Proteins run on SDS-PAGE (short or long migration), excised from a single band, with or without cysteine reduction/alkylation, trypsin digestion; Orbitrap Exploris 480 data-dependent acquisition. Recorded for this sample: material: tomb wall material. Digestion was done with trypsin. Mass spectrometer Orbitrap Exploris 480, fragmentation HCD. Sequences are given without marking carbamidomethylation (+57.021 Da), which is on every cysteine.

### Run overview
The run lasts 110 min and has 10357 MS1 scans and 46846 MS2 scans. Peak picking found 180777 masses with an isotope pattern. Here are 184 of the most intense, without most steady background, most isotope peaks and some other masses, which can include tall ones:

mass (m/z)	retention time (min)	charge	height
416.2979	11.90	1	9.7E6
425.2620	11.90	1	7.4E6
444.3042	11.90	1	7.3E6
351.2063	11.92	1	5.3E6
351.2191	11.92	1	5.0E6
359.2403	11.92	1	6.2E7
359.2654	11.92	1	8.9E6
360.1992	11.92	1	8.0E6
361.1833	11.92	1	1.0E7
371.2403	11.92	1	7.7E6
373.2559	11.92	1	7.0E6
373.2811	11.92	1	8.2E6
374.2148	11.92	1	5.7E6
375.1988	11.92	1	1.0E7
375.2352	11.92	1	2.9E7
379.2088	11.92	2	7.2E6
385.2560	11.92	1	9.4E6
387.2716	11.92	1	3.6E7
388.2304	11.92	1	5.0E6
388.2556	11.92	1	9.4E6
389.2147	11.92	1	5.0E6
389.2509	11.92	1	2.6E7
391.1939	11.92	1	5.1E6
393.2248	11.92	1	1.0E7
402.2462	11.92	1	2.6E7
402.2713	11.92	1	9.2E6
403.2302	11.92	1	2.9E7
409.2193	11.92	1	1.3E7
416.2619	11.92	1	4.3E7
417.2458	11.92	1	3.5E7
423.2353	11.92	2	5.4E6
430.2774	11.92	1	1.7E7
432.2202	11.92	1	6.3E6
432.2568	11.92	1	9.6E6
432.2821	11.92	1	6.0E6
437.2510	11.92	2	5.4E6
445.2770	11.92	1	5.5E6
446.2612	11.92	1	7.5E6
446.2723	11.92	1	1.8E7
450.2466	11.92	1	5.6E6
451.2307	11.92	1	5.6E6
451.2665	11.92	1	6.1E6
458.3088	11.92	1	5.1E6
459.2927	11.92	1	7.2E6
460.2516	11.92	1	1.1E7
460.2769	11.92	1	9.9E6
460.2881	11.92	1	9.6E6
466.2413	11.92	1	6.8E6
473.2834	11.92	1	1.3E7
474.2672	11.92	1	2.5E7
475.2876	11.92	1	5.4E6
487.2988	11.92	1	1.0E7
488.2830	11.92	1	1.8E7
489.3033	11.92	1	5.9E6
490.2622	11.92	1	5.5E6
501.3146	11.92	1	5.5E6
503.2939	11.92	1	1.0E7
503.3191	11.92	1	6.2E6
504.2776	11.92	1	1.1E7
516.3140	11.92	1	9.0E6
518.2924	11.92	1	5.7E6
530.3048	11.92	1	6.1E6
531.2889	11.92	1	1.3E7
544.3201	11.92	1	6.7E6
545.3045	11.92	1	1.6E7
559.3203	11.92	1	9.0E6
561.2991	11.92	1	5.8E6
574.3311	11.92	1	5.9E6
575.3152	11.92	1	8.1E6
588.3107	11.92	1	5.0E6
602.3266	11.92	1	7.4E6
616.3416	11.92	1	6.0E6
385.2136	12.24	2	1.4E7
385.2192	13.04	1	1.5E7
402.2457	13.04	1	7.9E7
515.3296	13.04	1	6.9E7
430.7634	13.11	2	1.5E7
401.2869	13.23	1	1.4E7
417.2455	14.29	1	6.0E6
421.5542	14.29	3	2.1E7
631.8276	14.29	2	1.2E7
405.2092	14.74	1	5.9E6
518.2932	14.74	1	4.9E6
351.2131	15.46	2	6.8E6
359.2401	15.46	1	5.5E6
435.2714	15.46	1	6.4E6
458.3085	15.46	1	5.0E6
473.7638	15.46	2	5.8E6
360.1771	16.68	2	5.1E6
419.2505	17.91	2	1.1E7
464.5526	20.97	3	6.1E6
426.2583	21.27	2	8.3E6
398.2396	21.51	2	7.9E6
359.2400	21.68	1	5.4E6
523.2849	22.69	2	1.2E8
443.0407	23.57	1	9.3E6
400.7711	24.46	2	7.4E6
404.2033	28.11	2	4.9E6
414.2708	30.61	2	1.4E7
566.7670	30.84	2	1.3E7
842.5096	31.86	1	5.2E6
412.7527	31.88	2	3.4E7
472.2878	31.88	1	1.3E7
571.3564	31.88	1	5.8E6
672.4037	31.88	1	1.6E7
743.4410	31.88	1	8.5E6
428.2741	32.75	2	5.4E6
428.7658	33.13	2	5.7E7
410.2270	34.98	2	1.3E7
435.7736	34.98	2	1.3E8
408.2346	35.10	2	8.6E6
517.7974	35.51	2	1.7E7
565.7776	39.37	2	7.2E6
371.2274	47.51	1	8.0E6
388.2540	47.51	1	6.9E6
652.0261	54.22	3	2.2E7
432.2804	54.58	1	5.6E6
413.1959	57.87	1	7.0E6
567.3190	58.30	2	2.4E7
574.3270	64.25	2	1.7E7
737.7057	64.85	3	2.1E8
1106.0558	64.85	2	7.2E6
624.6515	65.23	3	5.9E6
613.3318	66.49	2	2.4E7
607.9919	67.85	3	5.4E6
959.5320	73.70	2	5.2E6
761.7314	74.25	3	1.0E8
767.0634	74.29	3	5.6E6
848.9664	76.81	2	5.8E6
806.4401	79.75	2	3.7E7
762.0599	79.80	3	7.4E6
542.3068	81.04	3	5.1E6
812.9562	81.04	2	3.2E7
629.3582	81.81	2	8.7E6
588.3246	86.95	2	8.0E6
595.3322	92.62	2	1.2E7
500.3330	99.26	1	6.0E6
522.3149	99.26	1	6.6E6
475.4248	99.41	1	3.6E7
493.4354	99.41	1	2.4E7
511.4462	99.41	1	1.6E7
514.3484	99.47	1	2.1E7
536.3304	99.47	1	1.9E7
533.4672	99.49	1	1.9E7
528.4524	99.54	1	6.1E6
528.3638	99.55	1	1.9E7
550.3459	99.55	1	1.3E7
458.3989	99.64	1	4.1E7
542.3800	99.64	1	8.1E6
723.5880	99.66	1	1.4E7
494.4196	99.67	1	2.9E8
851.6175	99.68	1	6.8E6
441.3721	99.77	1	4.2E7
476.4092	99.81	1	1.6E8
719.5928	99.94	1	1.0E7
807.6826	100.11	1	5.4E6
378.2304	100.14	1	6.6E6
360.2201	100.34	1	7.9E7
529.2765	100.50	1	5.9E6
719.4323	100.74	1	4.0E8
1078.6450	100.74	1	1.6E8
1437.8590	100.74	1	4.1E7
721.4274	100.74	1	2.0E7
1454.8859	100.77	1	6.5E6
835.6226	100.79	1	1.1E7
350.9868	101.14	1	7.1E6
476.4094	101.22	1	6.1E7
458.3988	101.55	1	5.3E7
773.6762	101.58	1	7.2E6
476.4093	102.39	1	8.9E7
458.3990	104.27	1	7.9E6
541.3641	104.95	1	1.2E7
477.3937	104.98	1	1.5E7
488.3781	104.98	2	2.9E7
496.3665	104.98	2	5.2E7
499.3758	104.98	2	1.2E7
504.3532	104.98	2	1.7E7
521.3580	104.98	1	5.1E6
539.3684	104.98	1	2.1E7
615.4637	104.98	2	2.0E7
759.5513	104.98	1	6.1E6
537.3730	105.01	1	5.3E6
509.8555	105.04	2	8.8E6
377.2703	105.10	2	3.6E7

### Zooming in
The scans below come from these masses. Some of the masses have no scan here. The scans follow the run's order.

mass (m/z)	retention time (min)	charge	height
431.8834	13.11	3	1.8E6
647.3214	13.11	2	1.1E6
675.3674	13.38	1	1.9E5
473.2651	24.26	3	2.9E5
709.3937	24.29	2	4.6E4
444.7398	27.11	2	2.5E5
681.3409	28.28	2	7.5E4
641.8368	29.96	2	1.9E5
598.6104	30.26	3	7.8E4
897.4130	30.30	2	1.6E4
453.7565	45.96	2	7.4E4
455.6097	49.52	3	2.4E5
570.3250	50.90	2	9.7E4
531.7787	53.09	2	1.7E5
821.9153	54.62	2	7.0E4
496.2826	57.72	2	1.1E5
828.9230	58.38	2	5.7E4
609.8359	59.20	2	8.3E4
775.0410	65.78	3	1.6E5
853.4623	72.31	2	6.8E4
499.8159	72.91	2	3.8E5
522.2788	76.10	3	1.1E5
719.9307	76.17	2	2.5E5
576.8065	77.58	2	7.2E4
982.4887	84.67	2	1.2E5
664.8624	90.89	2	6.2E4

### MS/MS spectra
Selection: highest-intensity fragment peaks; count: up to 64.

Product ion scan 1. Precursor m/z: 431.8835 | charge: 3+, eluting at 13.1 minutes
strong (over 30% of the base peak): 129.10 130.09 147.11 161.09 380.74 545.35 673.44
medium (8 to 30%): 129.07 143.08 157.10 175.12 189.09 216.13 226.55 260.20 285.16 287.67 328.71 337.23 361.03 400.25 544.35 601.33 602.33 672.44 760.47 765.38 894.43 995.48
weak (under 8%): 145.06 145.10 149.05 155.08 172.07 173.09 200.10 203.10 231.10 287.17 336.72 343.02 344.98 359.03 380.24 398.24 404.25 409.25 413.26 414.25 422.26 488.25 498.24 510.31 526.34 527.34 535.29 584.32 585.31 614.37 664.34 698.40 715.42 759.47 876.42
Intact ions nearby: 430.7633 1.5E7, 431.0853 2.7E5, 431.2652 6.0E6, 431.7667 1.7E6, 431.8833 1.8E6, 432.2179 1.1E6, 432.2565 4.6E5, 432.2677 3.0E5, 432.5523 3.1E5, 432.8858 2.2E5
Explained peaks:
- 129.10: a(2)
- 130.09: y(1)-NH3
- 147.11: y(1)
- 157.10: b(2)
- 200.10: internal GAA
- 404.25: y(3)
- 498.24: y(8)++
- 535.29: y(4)
- 664.34: y(5)
- 765.38: y(6)
- 876.42: y(7)-H2O
- 894.43: y(7)
- 995.48: y(8)
Match: VGAATETEMKEK, confident

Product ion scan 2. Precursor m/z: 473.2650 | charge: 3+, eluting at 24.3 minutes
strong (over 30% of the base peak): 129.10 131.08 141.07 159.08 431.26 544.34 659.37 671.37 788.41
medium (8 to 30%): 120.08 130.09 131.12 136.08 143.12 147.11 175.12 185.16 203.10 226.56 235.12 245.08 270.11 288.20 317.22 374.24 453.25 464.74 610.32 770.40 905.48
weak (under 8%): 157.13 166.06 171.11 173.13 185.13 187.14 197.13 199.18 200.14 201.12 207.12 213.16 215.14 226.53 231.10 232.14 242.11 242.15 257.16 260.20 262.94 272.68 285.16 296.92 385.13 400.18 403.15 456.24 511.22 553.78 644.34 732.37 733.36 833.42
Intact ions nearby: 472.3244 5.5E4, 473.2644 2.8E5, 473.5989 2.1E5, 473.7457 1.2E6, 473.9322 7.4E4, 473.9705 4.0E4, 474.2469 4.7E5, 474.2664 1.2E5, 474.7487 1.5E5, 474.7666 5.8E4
Explained peaks:
- 129.10: y(1)-H2O
- 130.09: y(1)-NH3
- 147.11: y(1)
- 242.15: b(2)
- 453.25: y(8)++
- 644.34: y(12)-NH3++
- 671.37: y(6)
- 905.48: y(8)
Match: IQGTIPHPIQGEK, probable

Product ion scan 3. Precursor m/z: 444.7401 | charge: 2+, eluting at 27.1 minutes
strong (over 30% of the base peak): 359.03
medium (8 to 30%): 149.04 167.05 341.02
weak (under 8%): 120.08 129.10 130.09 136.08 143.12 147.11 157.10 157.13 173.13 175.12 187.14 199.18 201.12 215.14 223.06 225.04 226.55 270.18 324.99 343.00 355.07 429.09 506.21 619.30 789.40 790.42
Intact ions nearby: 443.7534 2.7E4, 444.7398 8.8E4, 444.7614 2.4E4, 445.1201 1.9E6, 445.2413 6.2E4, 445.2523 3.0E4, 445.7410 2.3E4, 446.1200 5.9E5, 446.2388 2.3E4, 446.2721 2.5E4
Explained peaks:
- 129.10: a(2)
- 157.10: b(2)
- 175.12: y(1)
- 270.18: b(3)
- 506.21: y(5)
- 619.30: y(6)
- 789.40: y(8)
Match: VGLIGCGGR, probable

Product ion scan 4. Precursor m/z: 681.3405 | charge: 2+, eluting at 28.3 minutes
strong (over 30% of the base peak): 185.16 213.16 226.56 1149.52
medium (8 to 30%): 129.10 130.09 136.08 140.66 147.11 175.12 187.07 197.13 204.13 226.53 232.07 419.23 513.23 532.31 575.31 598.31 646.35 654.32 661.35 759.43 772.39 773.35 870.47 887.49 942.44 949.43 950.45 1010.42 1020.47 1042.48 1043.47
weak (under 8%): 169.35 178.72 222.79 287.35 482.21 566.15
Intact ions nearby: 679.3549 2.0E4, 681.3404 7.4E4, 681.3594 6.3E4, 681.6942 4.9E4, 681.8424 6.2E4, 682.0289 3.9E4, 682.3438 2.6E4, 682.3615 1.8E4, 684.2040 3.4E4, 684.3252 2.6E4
Explained peaks:
- 129.10: y(1)-H2O
- 130.09: y(1)-NH3
- 147.11: y(1)
- 185.16: a(2)
- 204.13: y(2)
- 213.16: b(2)
- 232.07: internal AC
- 419.23: y(5)
- 532.31: y(6)
- 661.35: y(7)
- 772.39: y(8)-NH3
- 949.43: y(9)
- 1020.47: y(10)
- 1149.52: y(11)
Match: IVEACQQ[Deamidated]LGSAGK, probable

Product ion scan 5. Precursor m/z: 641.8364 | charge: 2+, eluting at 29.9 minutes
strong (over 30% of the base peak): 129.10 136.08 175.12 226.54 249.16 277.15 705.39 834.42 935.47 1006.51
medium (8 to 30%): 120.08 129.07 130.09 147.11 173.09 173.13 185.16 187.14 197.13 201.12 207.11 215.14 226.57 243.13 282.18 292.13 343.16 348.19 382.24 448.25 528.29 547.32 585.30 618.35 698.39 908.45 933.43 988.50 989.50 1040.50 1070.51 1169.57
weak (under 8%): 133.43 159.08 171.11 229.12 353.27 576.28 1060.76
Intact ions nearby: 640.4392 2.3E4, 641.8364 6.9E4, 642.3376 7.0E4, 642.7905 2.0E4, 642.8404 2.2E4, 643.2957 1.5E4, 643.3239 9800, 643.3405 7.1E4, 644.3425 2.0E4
Explained peaks:
- 136.08: immonium Y
- 159.08: internal SA
- 171.11: internal AV
- 173.09: internal AT
- 173.13: internal VT-CO
- 175.12: y(1)
- 201.12: internal VT
- 249.16: a(2)
- 277.15: b(2)
- 348.19: b(3)
- 448.25: y(4)
- 547.32: y(5)
- 576.28: y(11)-H2O++
- 618.35: y(6)
- 705.39: y(7)
- 834.42: y(8)
- 935.47: y(9)
- 988.50: y(10)-H2O
- 989.50: b(10)-H2O
- 1006.51: y(10)
- 1169.57: y(11)
Match: LYATESAVTATR, confident

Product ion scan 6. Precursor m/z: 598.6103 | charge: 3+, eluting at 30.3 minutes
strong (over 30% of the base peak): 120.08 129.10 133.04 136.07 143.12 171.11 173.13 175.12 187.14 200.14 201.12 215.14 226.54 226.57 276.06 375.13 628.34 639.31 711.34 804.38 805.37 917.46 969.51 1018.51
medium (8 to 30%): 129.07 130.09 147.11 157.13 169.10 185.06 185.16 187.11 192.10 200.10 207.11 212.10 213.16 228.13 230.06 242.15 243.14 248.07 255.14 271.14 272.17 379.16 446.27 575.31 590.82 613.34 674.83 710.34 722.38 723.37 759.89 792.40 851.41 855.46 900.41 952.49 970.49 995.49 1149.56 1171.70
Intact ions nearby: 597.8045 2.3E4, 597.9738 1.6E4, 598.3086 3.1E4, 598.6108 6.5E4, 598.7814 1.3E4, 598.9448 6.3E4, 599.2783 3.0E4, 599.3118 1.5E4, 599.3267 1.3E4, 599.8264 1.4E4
Explained peaks:
- 129.10: y(1)-H2O
- 130.09: y(1)-NH3
- 133.04: a(1)
- 147.11: y(1)
- 200.10: internal AAG
- 242.15: internal VAA
- 248.07: a(2)
- 271.14: internal AAGA
- 276.06: b(2)
- 375.13: b(3)
- 639.31: y(11)++
- 674.83: y(12)++
- 710.34: y(13)++
- 759.89: y(14)++
- 804.38: y(6)
- 917.46: y(7)
- 1018.51: y(8)
- 1149.56: y(9)
Match: CDVAAGAMTINEEREK, confident

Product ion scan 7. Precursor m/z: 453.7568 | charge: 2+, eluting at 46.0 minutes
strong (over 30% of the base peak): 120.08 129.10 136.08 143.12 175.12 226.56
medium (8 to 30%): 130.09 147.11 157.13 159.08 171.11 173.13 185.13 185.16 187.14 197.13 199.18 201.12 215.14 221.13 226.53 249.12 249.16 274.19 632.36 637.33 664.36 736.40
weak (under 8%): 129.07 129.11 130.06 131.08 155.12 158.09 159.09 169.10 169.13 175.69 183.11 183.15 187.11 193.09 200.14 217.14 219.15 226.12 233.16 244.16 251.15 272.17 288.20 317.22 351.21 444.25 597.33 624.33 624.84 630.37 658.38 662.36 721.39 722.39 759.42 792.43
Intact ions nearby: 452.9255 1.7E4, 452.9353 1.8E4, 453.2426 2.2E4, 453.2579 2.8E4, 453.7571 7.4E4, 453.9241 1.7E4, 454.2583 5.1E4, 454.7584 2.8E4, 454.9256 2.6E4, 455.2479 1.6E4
Explained peaks: no ion series assigned
Match: unidentified

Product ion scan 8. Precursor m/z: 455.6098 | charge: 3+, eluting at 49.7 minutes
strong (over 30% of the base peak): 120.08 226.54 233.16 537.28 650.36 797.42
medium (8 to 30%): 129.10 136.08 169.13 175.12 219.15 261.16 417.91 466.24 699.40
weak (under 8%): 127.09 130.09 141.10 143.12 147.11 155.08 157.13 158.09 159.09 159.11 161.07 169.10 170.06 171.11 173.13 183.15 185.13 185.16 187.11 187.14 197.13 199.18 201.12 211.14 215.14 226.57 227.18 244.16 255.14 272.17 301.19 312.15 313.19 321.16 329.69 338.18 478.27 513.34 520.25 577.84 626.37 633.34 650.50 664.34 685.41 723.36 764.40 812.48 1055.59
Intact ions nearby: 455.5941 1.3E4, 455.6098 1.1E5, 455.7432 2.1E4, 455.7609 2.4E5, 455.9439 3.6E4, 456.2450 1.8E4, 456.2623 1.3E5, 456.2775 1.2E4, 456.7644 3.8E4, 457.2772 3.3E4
Explained peaks:
- 129.10: y(1)-H2O
- 130.09: y(1)-NH3
- 147.11: y(1)
- 183.15: a(2)
- 211.14: b(2)
- 244.16: y(2)
- 301.19: y(3)
- 417.91: y(12)+++
- 513.34: y(5)
- 577.84: y(11)++
- 626.37: y(12)++
- 699.40: y(7)
- 812.48: y(8)
- 1055.59: y(10)
Match: IPVDKIGEVIGPK, probable

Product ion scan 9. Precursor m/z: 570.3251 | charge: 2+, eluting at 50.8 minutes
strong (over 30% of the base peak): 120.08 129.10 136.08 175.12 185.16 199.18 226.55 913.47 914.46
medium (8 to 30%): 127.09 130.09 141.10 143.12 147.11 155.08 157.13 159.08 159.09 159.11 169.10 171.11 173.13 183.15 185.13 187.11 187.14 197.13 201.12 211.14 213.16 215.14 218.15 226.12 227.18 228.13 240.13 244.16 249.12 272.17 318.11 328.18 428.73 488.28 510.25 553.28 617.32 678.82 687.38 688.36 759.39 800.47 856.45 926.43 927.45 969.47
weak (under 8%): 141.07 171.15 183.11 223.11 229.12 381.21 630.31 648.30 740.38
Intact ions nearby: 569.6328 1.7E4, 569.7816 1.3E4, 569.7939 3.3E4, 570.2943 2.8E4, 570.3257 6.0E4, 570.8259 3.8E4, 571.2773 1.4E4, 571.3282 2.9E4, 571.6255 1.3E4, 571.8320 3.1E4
Explained peaks:
- 175.12: y(1)
- 199.18: a(2)
- 226.12: internal GPA
- 227.18: b(2)
- 240.13: internal PAA
- 428.73: y(8)++
- 488.28: y(4)
- 617.32: y(5)
- 688.36: y(6)
- 759.39: y(7)
- 856.45: y(8)
- 913.47: y(9)
Match: LIGPAAELAER, confident

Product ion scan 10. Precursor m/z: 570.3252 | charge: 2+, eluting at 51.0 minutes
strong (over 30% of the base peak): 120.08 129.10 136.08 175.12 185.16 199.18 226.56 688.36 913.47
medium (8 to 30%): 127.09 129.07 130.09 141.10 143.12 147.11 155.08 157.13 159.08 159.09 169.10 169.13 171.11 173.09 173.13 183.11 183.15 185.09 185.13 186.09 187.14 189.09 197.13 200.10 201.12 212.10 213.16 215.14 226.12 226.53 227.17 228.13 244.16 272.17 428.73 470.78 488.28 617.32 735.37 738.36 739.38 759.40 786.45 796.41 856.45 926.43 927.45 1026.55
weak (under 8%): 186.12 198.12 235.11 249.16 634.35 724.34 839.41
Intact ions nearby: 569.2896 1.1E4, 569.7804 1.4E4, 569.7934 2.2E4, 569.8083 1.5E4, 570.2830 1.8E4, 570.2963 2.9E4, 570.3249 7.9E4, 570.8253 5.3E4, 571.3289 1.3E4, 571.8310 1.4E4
Same precursor as scan 9 and at about the same time. Shared peaks include scan 9's y(1), y(4), y(5), y(6), y(7), y(8), y(8)++ and y(9).
Explained peaks:
- 175.12: y(1)
- 199.18: a(2)
- 226.12: internal GPA
- 227.17: b(2)
- 428.73: y(8)++
- 488.28: y(4)
- 617.32: y(5)
- 634.35: b(7)-H2O
- 688.36: y(6)
- 759.40: y(7)
- 839.41: y(8)-NH3
- 856.45: y(8)
- 913.47: y(9)
- 1026.55: y(10)
Match: LIGPAAELAER, confident

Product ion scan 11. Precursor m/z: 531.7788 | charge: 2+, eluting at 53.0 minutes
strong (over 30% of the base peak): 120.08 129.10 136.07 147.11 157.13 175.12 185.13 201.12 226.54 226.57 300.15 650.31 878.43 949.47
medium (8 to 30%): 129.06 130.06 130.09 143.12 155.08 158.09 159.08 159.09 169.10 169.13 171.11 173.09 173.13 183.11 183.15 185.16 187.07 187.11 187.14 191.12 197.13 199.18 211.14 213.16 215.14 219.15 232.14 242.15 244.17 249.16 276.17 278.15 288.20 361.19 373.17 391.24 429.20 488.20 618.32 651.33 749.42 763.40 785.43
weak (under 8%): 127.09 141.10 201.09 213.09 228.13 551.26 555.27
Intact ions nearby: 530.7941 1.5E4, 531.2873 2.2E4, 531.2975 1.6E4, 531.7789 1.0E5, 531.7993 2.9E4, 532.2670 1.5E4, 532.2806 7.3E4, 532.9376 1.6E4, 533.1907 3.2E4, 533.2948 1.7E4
Explained peaks:
- 129.10: y(1)-H2O
- 130.09: y(1)-NH3
- 147.11: y(1)
- 157.13: a(2)
- 185.13: b(2)
- 278.15: y(2)
- 300.15: b(3)
- 373.17: internal DIGS
- 391.24: y(3)
- 650.31: y(6)
- 763.40: y(7)
- 878.43: y(8)
- 949.47: y(9)
Match: IADIGSDLMK, probable

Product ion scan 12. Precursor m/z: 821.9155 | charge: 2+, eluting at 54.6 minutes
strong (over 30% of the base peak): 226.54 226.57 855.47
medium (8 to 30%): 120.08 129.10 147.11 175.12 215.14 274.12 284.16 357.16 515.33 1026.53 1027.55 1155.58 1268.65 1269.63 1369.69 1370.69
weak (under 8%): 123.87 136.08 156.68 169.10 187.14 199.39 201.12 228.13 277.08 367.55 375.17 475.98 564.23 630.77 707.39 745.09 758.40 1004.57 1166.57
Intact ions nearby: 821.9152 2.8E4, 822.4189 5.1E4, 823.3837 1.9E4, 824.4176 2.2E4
Explained peaks:
- 175.12: y(1)
- 274.12: b(2)
- 357.16: b(3)-H2O
- 375.17: b(3)
- 515.33: y(4)
- 855.47: y(8)
- 1026.53: y(10)
- 1155.58: y(11)
- 1268.65: y(12)
- 1369.69: y(13)
- 1370.69: y(13) M+1
Match: ICTIEGNPGADNILR, confident

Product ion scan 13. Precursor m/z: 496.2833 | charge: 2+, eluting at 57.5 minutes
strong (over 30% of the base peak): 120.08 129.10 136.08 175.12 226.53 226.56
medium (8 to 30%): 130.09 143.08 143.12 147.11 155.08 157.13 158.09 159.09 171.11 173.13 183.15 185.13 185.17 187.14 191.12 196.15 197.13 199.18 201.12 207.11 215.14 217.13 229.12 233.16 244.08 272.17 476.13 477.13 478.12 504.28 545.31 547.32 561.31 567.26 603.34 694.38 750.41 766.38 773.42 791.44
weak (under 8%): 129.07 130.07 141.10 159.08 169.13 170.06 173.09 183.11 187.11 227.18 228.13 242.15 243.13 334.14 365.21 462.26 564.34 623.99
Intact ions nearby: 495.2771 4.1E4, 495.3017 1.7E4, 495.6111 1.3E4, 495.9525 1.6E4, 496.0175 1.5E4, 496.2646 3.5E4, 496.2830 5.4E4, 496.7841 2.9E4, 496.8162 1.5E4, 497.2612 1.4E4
Explained peaks: no ion series assigned
Match: unknown

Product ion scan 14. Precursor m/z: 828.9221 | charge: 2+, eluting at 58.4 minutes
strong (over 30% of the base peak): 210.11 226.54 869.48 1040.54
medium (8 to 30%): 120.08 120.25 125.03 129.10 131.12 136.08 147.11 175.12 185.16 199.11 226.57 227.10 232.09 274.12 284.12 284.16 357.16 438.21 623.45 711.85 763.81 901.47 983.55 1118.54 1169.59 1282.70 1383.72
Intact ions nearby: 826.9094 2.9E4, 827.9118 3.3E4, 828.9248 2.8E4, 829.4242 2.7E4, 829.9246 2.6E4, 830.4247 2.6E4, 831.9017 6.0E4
Explained peaks: no ion series assigned
Match: no confident match

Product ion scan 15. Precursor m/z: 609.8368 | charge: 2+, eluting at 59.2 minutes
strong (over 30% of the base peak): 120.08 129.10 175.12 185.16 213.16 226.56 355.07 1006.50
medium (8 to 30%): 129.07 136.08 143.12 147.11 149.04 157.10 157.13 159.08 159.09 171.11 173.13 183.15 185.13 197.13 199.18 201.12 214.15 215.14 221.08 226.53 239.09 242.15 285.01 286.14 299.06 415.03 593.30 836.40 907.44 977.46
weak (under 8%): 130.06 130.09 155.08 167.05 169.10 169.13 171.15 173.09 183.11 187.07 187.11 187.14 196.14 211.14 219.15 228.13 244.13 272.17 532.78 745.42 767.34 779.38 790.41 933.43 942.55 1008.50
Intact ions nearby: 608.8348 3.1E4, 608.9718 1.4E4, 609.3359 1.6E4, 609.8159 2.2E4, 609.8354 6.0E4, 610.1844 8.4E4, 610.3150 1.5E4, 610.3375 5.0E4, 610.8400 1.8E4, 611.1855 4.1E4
Explained peaks:
- 136.08: immonium Y
- 159.09: immonium W
- 175.12: y(1)
- 185.16: a(2)
- 213.16: b(2)
- 228.13: internal VAG
- 272.17: y(2)
- 593.30: y(5)
- 779.38: y(6)
- 836.40: y(7)
- 907.44: y(8)
- 1006.50: y(9)
Match: VIVAGWSAYPR, confident

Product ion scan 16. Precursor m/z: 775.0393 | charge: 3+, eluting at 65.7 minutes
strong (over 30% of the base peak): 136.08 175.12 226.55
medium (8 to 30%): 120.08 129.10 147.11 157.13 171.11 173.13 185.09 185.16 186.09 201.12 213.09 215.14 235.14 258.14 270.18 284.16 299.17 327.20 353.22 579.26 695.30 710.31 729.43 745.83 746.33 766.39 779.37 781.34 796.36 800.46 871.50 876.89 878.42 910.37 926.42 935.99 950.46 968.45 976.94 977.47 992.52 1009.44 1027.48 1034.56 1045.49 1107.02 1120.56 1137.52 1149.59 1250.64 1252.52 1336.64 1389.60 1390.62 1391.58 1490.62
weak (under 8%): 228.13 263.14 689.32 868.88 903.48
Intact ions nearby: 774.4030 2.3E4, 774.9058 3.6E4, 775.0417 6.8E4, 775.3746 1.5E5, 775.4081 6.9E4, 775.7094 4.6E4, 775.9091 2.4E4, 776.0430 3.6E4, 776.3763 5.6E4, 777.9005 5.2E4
Explained peaks:
- 136.08: immonium Y
- 171.11: b(2)
- 175.12: y(1)
- 258.14: internal GVT
- 270.18: b(3)
- 353.22: b(4)-H2O
- 579.26: y(5)
- 695.30: y(12)++
- 710.31: y(6)
- 745.83: y(13)++
- 746.33: y(13)++ M+1
- 781.34: y(7)
- 876.89: y(15)++
- 910.37: y(8)
- 926.42: y(16)++
- 968.45: y(17)-NH3++
- 976.94: y(17)++
- 1009.44: y(9)
- 1027.48: y(18)++
- 1137.52: y(10)
- 1252.52: y(11)
- 1389.60: y(12)
- 1490.62: y(13)
Match: LGVTTVYVTHDQVEAMTMGDR, confident

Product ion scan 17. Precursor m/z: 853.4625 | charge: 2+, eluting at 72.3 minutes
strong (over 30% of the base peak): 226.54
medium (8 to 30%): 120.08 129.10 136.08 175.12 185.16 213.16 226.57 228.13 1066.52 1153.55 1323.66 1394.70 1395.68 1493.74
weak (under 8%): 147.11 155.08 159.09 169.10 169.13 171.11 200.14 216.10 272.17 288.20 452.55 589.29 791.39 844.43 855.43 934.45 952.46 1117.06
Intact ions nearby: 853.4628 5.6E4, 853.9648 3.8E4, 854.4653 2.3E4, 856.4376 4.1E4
Explained peaks:
- 120.08: immonium F
- 171.11: internal VA
- 175.12: y(1)
- 185.16: a(2)
- 213.16: b(2)
- 228.13: internal VAG
- 288.20: y(2)
- 1066.52: y(9)
- 1153.55: y(10)
- 1323.66: y(12)
- 1394.70: y(13)
Match: VIVAGLSNEEFASTLR, confident

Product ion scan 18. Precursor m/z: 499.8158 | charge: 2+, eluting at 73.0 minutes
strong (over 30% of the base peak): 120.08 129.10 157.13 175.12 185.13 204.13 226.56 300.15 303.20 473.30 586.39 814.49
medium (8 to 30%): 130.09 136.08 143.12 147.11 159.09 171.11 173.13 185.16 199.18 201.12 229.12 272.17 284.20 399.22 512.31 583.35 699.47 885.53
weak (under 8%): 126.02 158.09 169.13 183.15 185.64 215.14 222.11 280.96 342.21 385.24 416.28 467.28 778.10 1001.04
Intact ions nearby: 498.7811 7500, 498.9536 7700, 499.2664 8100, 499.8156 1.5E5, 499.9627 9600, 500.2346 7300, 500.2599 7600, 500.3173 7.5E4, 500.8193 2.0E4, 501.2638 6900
Explained peaks:
- 129.10: y(1)-H2O
- 130.09: y(1)-NH3
- 143.12: internal VA-CO
- 147.11: y(1)
- 157.13: a(2)
- 171.11: internal VA
- 185.13: b(2)
- 201.12: internal DL-CO
- 204.13: y(2)
- 229.12: internal DL
- 284.20: internal LVA
- 300.15: b(3)
- 303.20: y(3)
- 399.22: internal ADLV
- 416.28: y(4)
- 512.31: b(5)
- 583.35: b(6)
- 586.39: y(6)
- 699.47: y(7)
- 814.49: y(8)
- 885.53: y(9)
Match: LADLVALVGK, confident

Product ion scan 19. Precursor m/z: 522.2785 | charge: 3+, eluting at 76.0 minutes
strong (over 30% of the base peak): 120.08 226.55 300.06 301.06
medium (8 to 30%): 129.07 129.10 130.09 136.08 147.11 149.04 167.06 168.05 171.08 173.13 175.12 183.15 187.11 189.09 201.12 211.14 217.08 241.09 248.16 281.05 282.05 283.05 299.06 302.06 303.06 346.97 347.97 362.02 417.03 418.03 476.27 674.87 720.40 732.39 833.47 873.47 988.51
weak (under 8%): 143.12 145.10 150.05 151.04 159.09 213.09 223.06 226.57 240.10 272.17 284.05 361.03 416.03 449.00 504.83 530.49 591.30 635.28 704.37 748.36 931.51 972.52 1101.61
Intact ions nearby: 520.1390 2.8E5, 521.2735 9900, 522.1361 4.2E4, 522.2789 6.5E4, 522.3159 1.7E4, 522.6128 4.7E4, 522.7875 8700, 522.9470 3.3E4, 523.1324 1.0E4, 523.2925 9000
Explained peaks:
- 120.08: immonium F
- 129.10: y(1)-H2O
- 130.09: y(1)-NH3
- 147.11: y(1)
- 189.09: a(2)
- 217.08: b(2)
- 248.16: y(2)
- 476.27: y(4)
- 591.30: y(5)
- 635.28: b(5)
- 674.87: y(11)++
- 704.37: y(6)
- 732.39: y(12)++
- 748.36: b(6)
Match: TDFDRLILDVETK, confident

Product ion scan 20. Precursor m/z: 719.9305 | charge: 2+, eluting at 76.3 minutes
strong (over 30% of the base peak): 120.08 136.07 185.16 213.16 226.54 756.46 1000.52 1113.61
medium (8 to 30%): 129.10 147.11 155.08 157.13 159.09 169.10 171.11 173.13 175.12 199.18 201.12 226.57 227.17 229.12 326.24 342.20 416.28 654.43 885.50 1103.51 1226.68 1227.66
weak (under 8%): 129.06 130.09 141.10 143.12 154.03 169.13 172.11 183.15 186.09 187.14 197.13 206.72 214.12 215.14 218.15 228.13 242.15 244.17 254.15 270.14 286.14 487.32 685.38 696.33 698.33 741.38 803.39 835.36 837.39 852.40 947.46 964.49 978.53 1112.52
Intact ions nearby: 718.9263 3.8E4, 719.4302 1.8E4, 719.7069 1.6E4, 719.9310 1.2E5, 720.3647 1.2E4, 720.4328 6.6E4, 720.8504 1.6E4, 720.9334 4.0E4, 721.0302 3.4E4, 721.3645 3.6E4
Explained peaks:
- 129.10: y(1)-H2O
- 130.09: y(1)-NH3
- 147.11: y(1)
- 185.16: a(2)
- 213.16: b(2)
- 270.14: internal PTA
- 326.24: b(3)
- 342.20: internal ILD
- 416.28: y(4)
- 487.32: y(5)
- 756.46: y(8)
- 885.50: y(9)
- 1000.52: y(10)
- 1113.61: y(11)
- 1226.68: y(12)
Match: VLILDEPTAALGVK, confident

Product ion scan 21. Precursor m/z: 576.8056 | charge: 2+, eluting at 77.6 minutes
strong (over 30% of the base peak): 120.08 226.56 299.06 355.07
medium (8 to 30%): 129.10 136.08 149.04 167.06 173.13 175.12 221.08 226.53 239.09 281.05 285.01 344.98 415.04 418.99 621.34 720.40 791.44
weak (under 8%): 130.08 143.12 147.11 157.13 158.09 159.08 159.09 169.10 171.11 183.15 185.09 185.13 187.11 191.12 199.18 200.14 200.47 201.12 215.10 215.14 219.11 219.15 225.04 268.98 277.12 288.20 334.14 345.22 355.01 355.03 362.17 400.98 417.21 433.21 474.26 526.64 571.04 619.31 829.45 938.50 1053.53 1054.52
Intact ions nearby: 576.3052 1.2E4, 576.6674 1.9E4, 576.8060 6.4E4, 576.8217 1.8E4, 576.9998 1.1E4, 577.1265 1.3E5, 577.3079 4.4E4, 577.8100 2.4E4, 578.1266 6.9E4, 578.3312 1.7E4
Explained peaks:
- 120.08: immonium F
- 158.09: y(1)-NH3
- 175.12: y(1)
- 187.11: a(2)
- 215.10: b(2)
- 334.14: internal DFA
- 345.22: y(3)
- 362.17: b(3)
- 433.21: b(4)
- 474.26: y(4)
- 621.34: y(5)
- 720.40: y(6)
- 791.44: y(7)
- 938.50: y(8)
- 1053.53: y(9)
Match: VDFAVFEVAR, confident

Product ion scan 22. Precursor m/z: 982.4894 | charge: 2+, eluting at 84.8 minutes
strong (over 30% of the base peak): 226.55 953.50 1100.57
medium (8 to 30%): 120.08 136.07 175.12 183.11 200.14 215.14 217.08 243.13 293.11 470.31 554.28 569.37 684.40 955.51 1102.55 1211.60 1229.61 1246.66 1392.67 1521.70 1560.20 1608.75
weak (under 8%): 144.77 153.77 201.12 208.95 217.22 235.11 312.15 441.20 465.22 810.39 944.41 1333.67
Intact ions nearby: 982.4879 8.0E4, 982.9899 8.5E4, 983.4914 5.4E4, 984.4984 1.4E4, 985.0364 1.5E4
Explained peaks:
- 120.08: immonium F
- 136.07: immonium Y
- 175.12: y(1)
- 183.11: internal LS-H2O
- 201.12: internal LS
- 215.14: a(2)
- 217.08: internal SE
- 243.13: b(2)
- 293.11: internal EY
- 312.15: internal DVP
- 470.31: y(4)
- 554.28: b(5)-H2O
- 569.37: y(5)
- 684.40: y(6)
- 953.50: y(9)
- 1100.57: y(10)
- 1211.60: y(11)-H2O
- 1229.61: y(11)
- 1392.67: y(12)
- 1521.70: y(13)
- 1608.75: y(14)
Match: ELLSEYEFPGDDVPVVR, confident

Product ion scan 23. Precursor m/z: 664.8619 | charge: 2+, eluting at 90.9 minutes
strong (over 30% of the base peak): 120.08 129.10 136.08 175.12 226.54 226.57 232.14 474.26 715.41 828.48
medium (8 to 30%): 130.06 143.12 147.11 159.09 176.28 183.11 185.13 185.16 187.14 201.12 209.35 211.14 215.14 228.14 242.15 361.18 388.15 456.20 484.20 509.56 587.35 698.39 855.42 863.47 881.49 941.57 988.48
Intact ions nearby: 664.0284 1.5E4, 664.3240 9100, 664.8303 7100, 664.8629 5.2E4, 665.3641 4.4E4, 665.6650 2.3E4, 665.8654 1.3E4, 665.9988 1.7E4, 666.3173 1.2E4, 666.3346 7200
Explained peaks:
- 175.12: y(1)
- 232.14: y(2)
- 361.18: y(3)
- 388.15: b(4)
- 474.26: y(4)
- 484.20: b(5)-NH3
- 587.35: y(5)
- 698.39: y(6)-NH3
- 715.41: y(6)
- 828.48: y(7)
- 941.57: y(8)
Match: TGDNLLQLLEGR, confident

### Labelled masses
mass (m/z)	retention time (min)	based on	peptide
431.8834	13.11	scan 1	VGAATETEMKEK
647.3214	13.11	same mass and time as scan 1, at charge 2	VGAATETEMKEK
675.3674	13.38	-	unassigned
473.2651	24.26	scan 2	IQGTIPHPIQGEK
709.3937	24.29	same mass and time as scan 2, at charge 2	IQGTIPHPIQGEK
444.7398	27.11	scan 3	VGLIGCGGR
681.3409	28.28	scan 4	IVEACQQ[Deamidated]LGSAGK
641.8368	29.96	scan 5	LYATESAVTATR
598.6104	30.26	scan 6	CDVAAGAMTINEEREK
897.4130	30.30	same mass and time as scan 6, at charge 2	CDVAAGAMTINEEREK
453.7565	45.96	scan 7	unassigned
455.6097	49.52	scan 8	IPVDKIGEVIGPK
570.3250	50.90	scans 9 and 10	LIGPAAELAER
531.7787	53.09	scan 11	IADIGSDLMK
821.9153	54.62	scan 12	ICTIEGNPGADNILR
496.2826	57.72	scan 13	unassigned
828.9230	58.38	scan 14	unassigned
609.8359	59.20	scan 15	VIVAGWSAYPR
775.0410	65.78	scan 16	LGVTTVYVTHDQVEAMTMGDR
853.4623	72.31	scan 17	VIVAGLSNEEFASTLR
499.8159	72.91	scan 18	LADLVALVGK
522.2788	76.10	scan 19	TDFDRLILDVETK
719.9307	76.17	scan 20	VLILDEPTAALGVK
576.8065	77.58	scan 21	VDFAVFEVAR
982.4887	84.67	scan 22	ELLSEYEFPGDDVPVVR
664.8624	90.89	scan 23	TGDNLLQLLEGR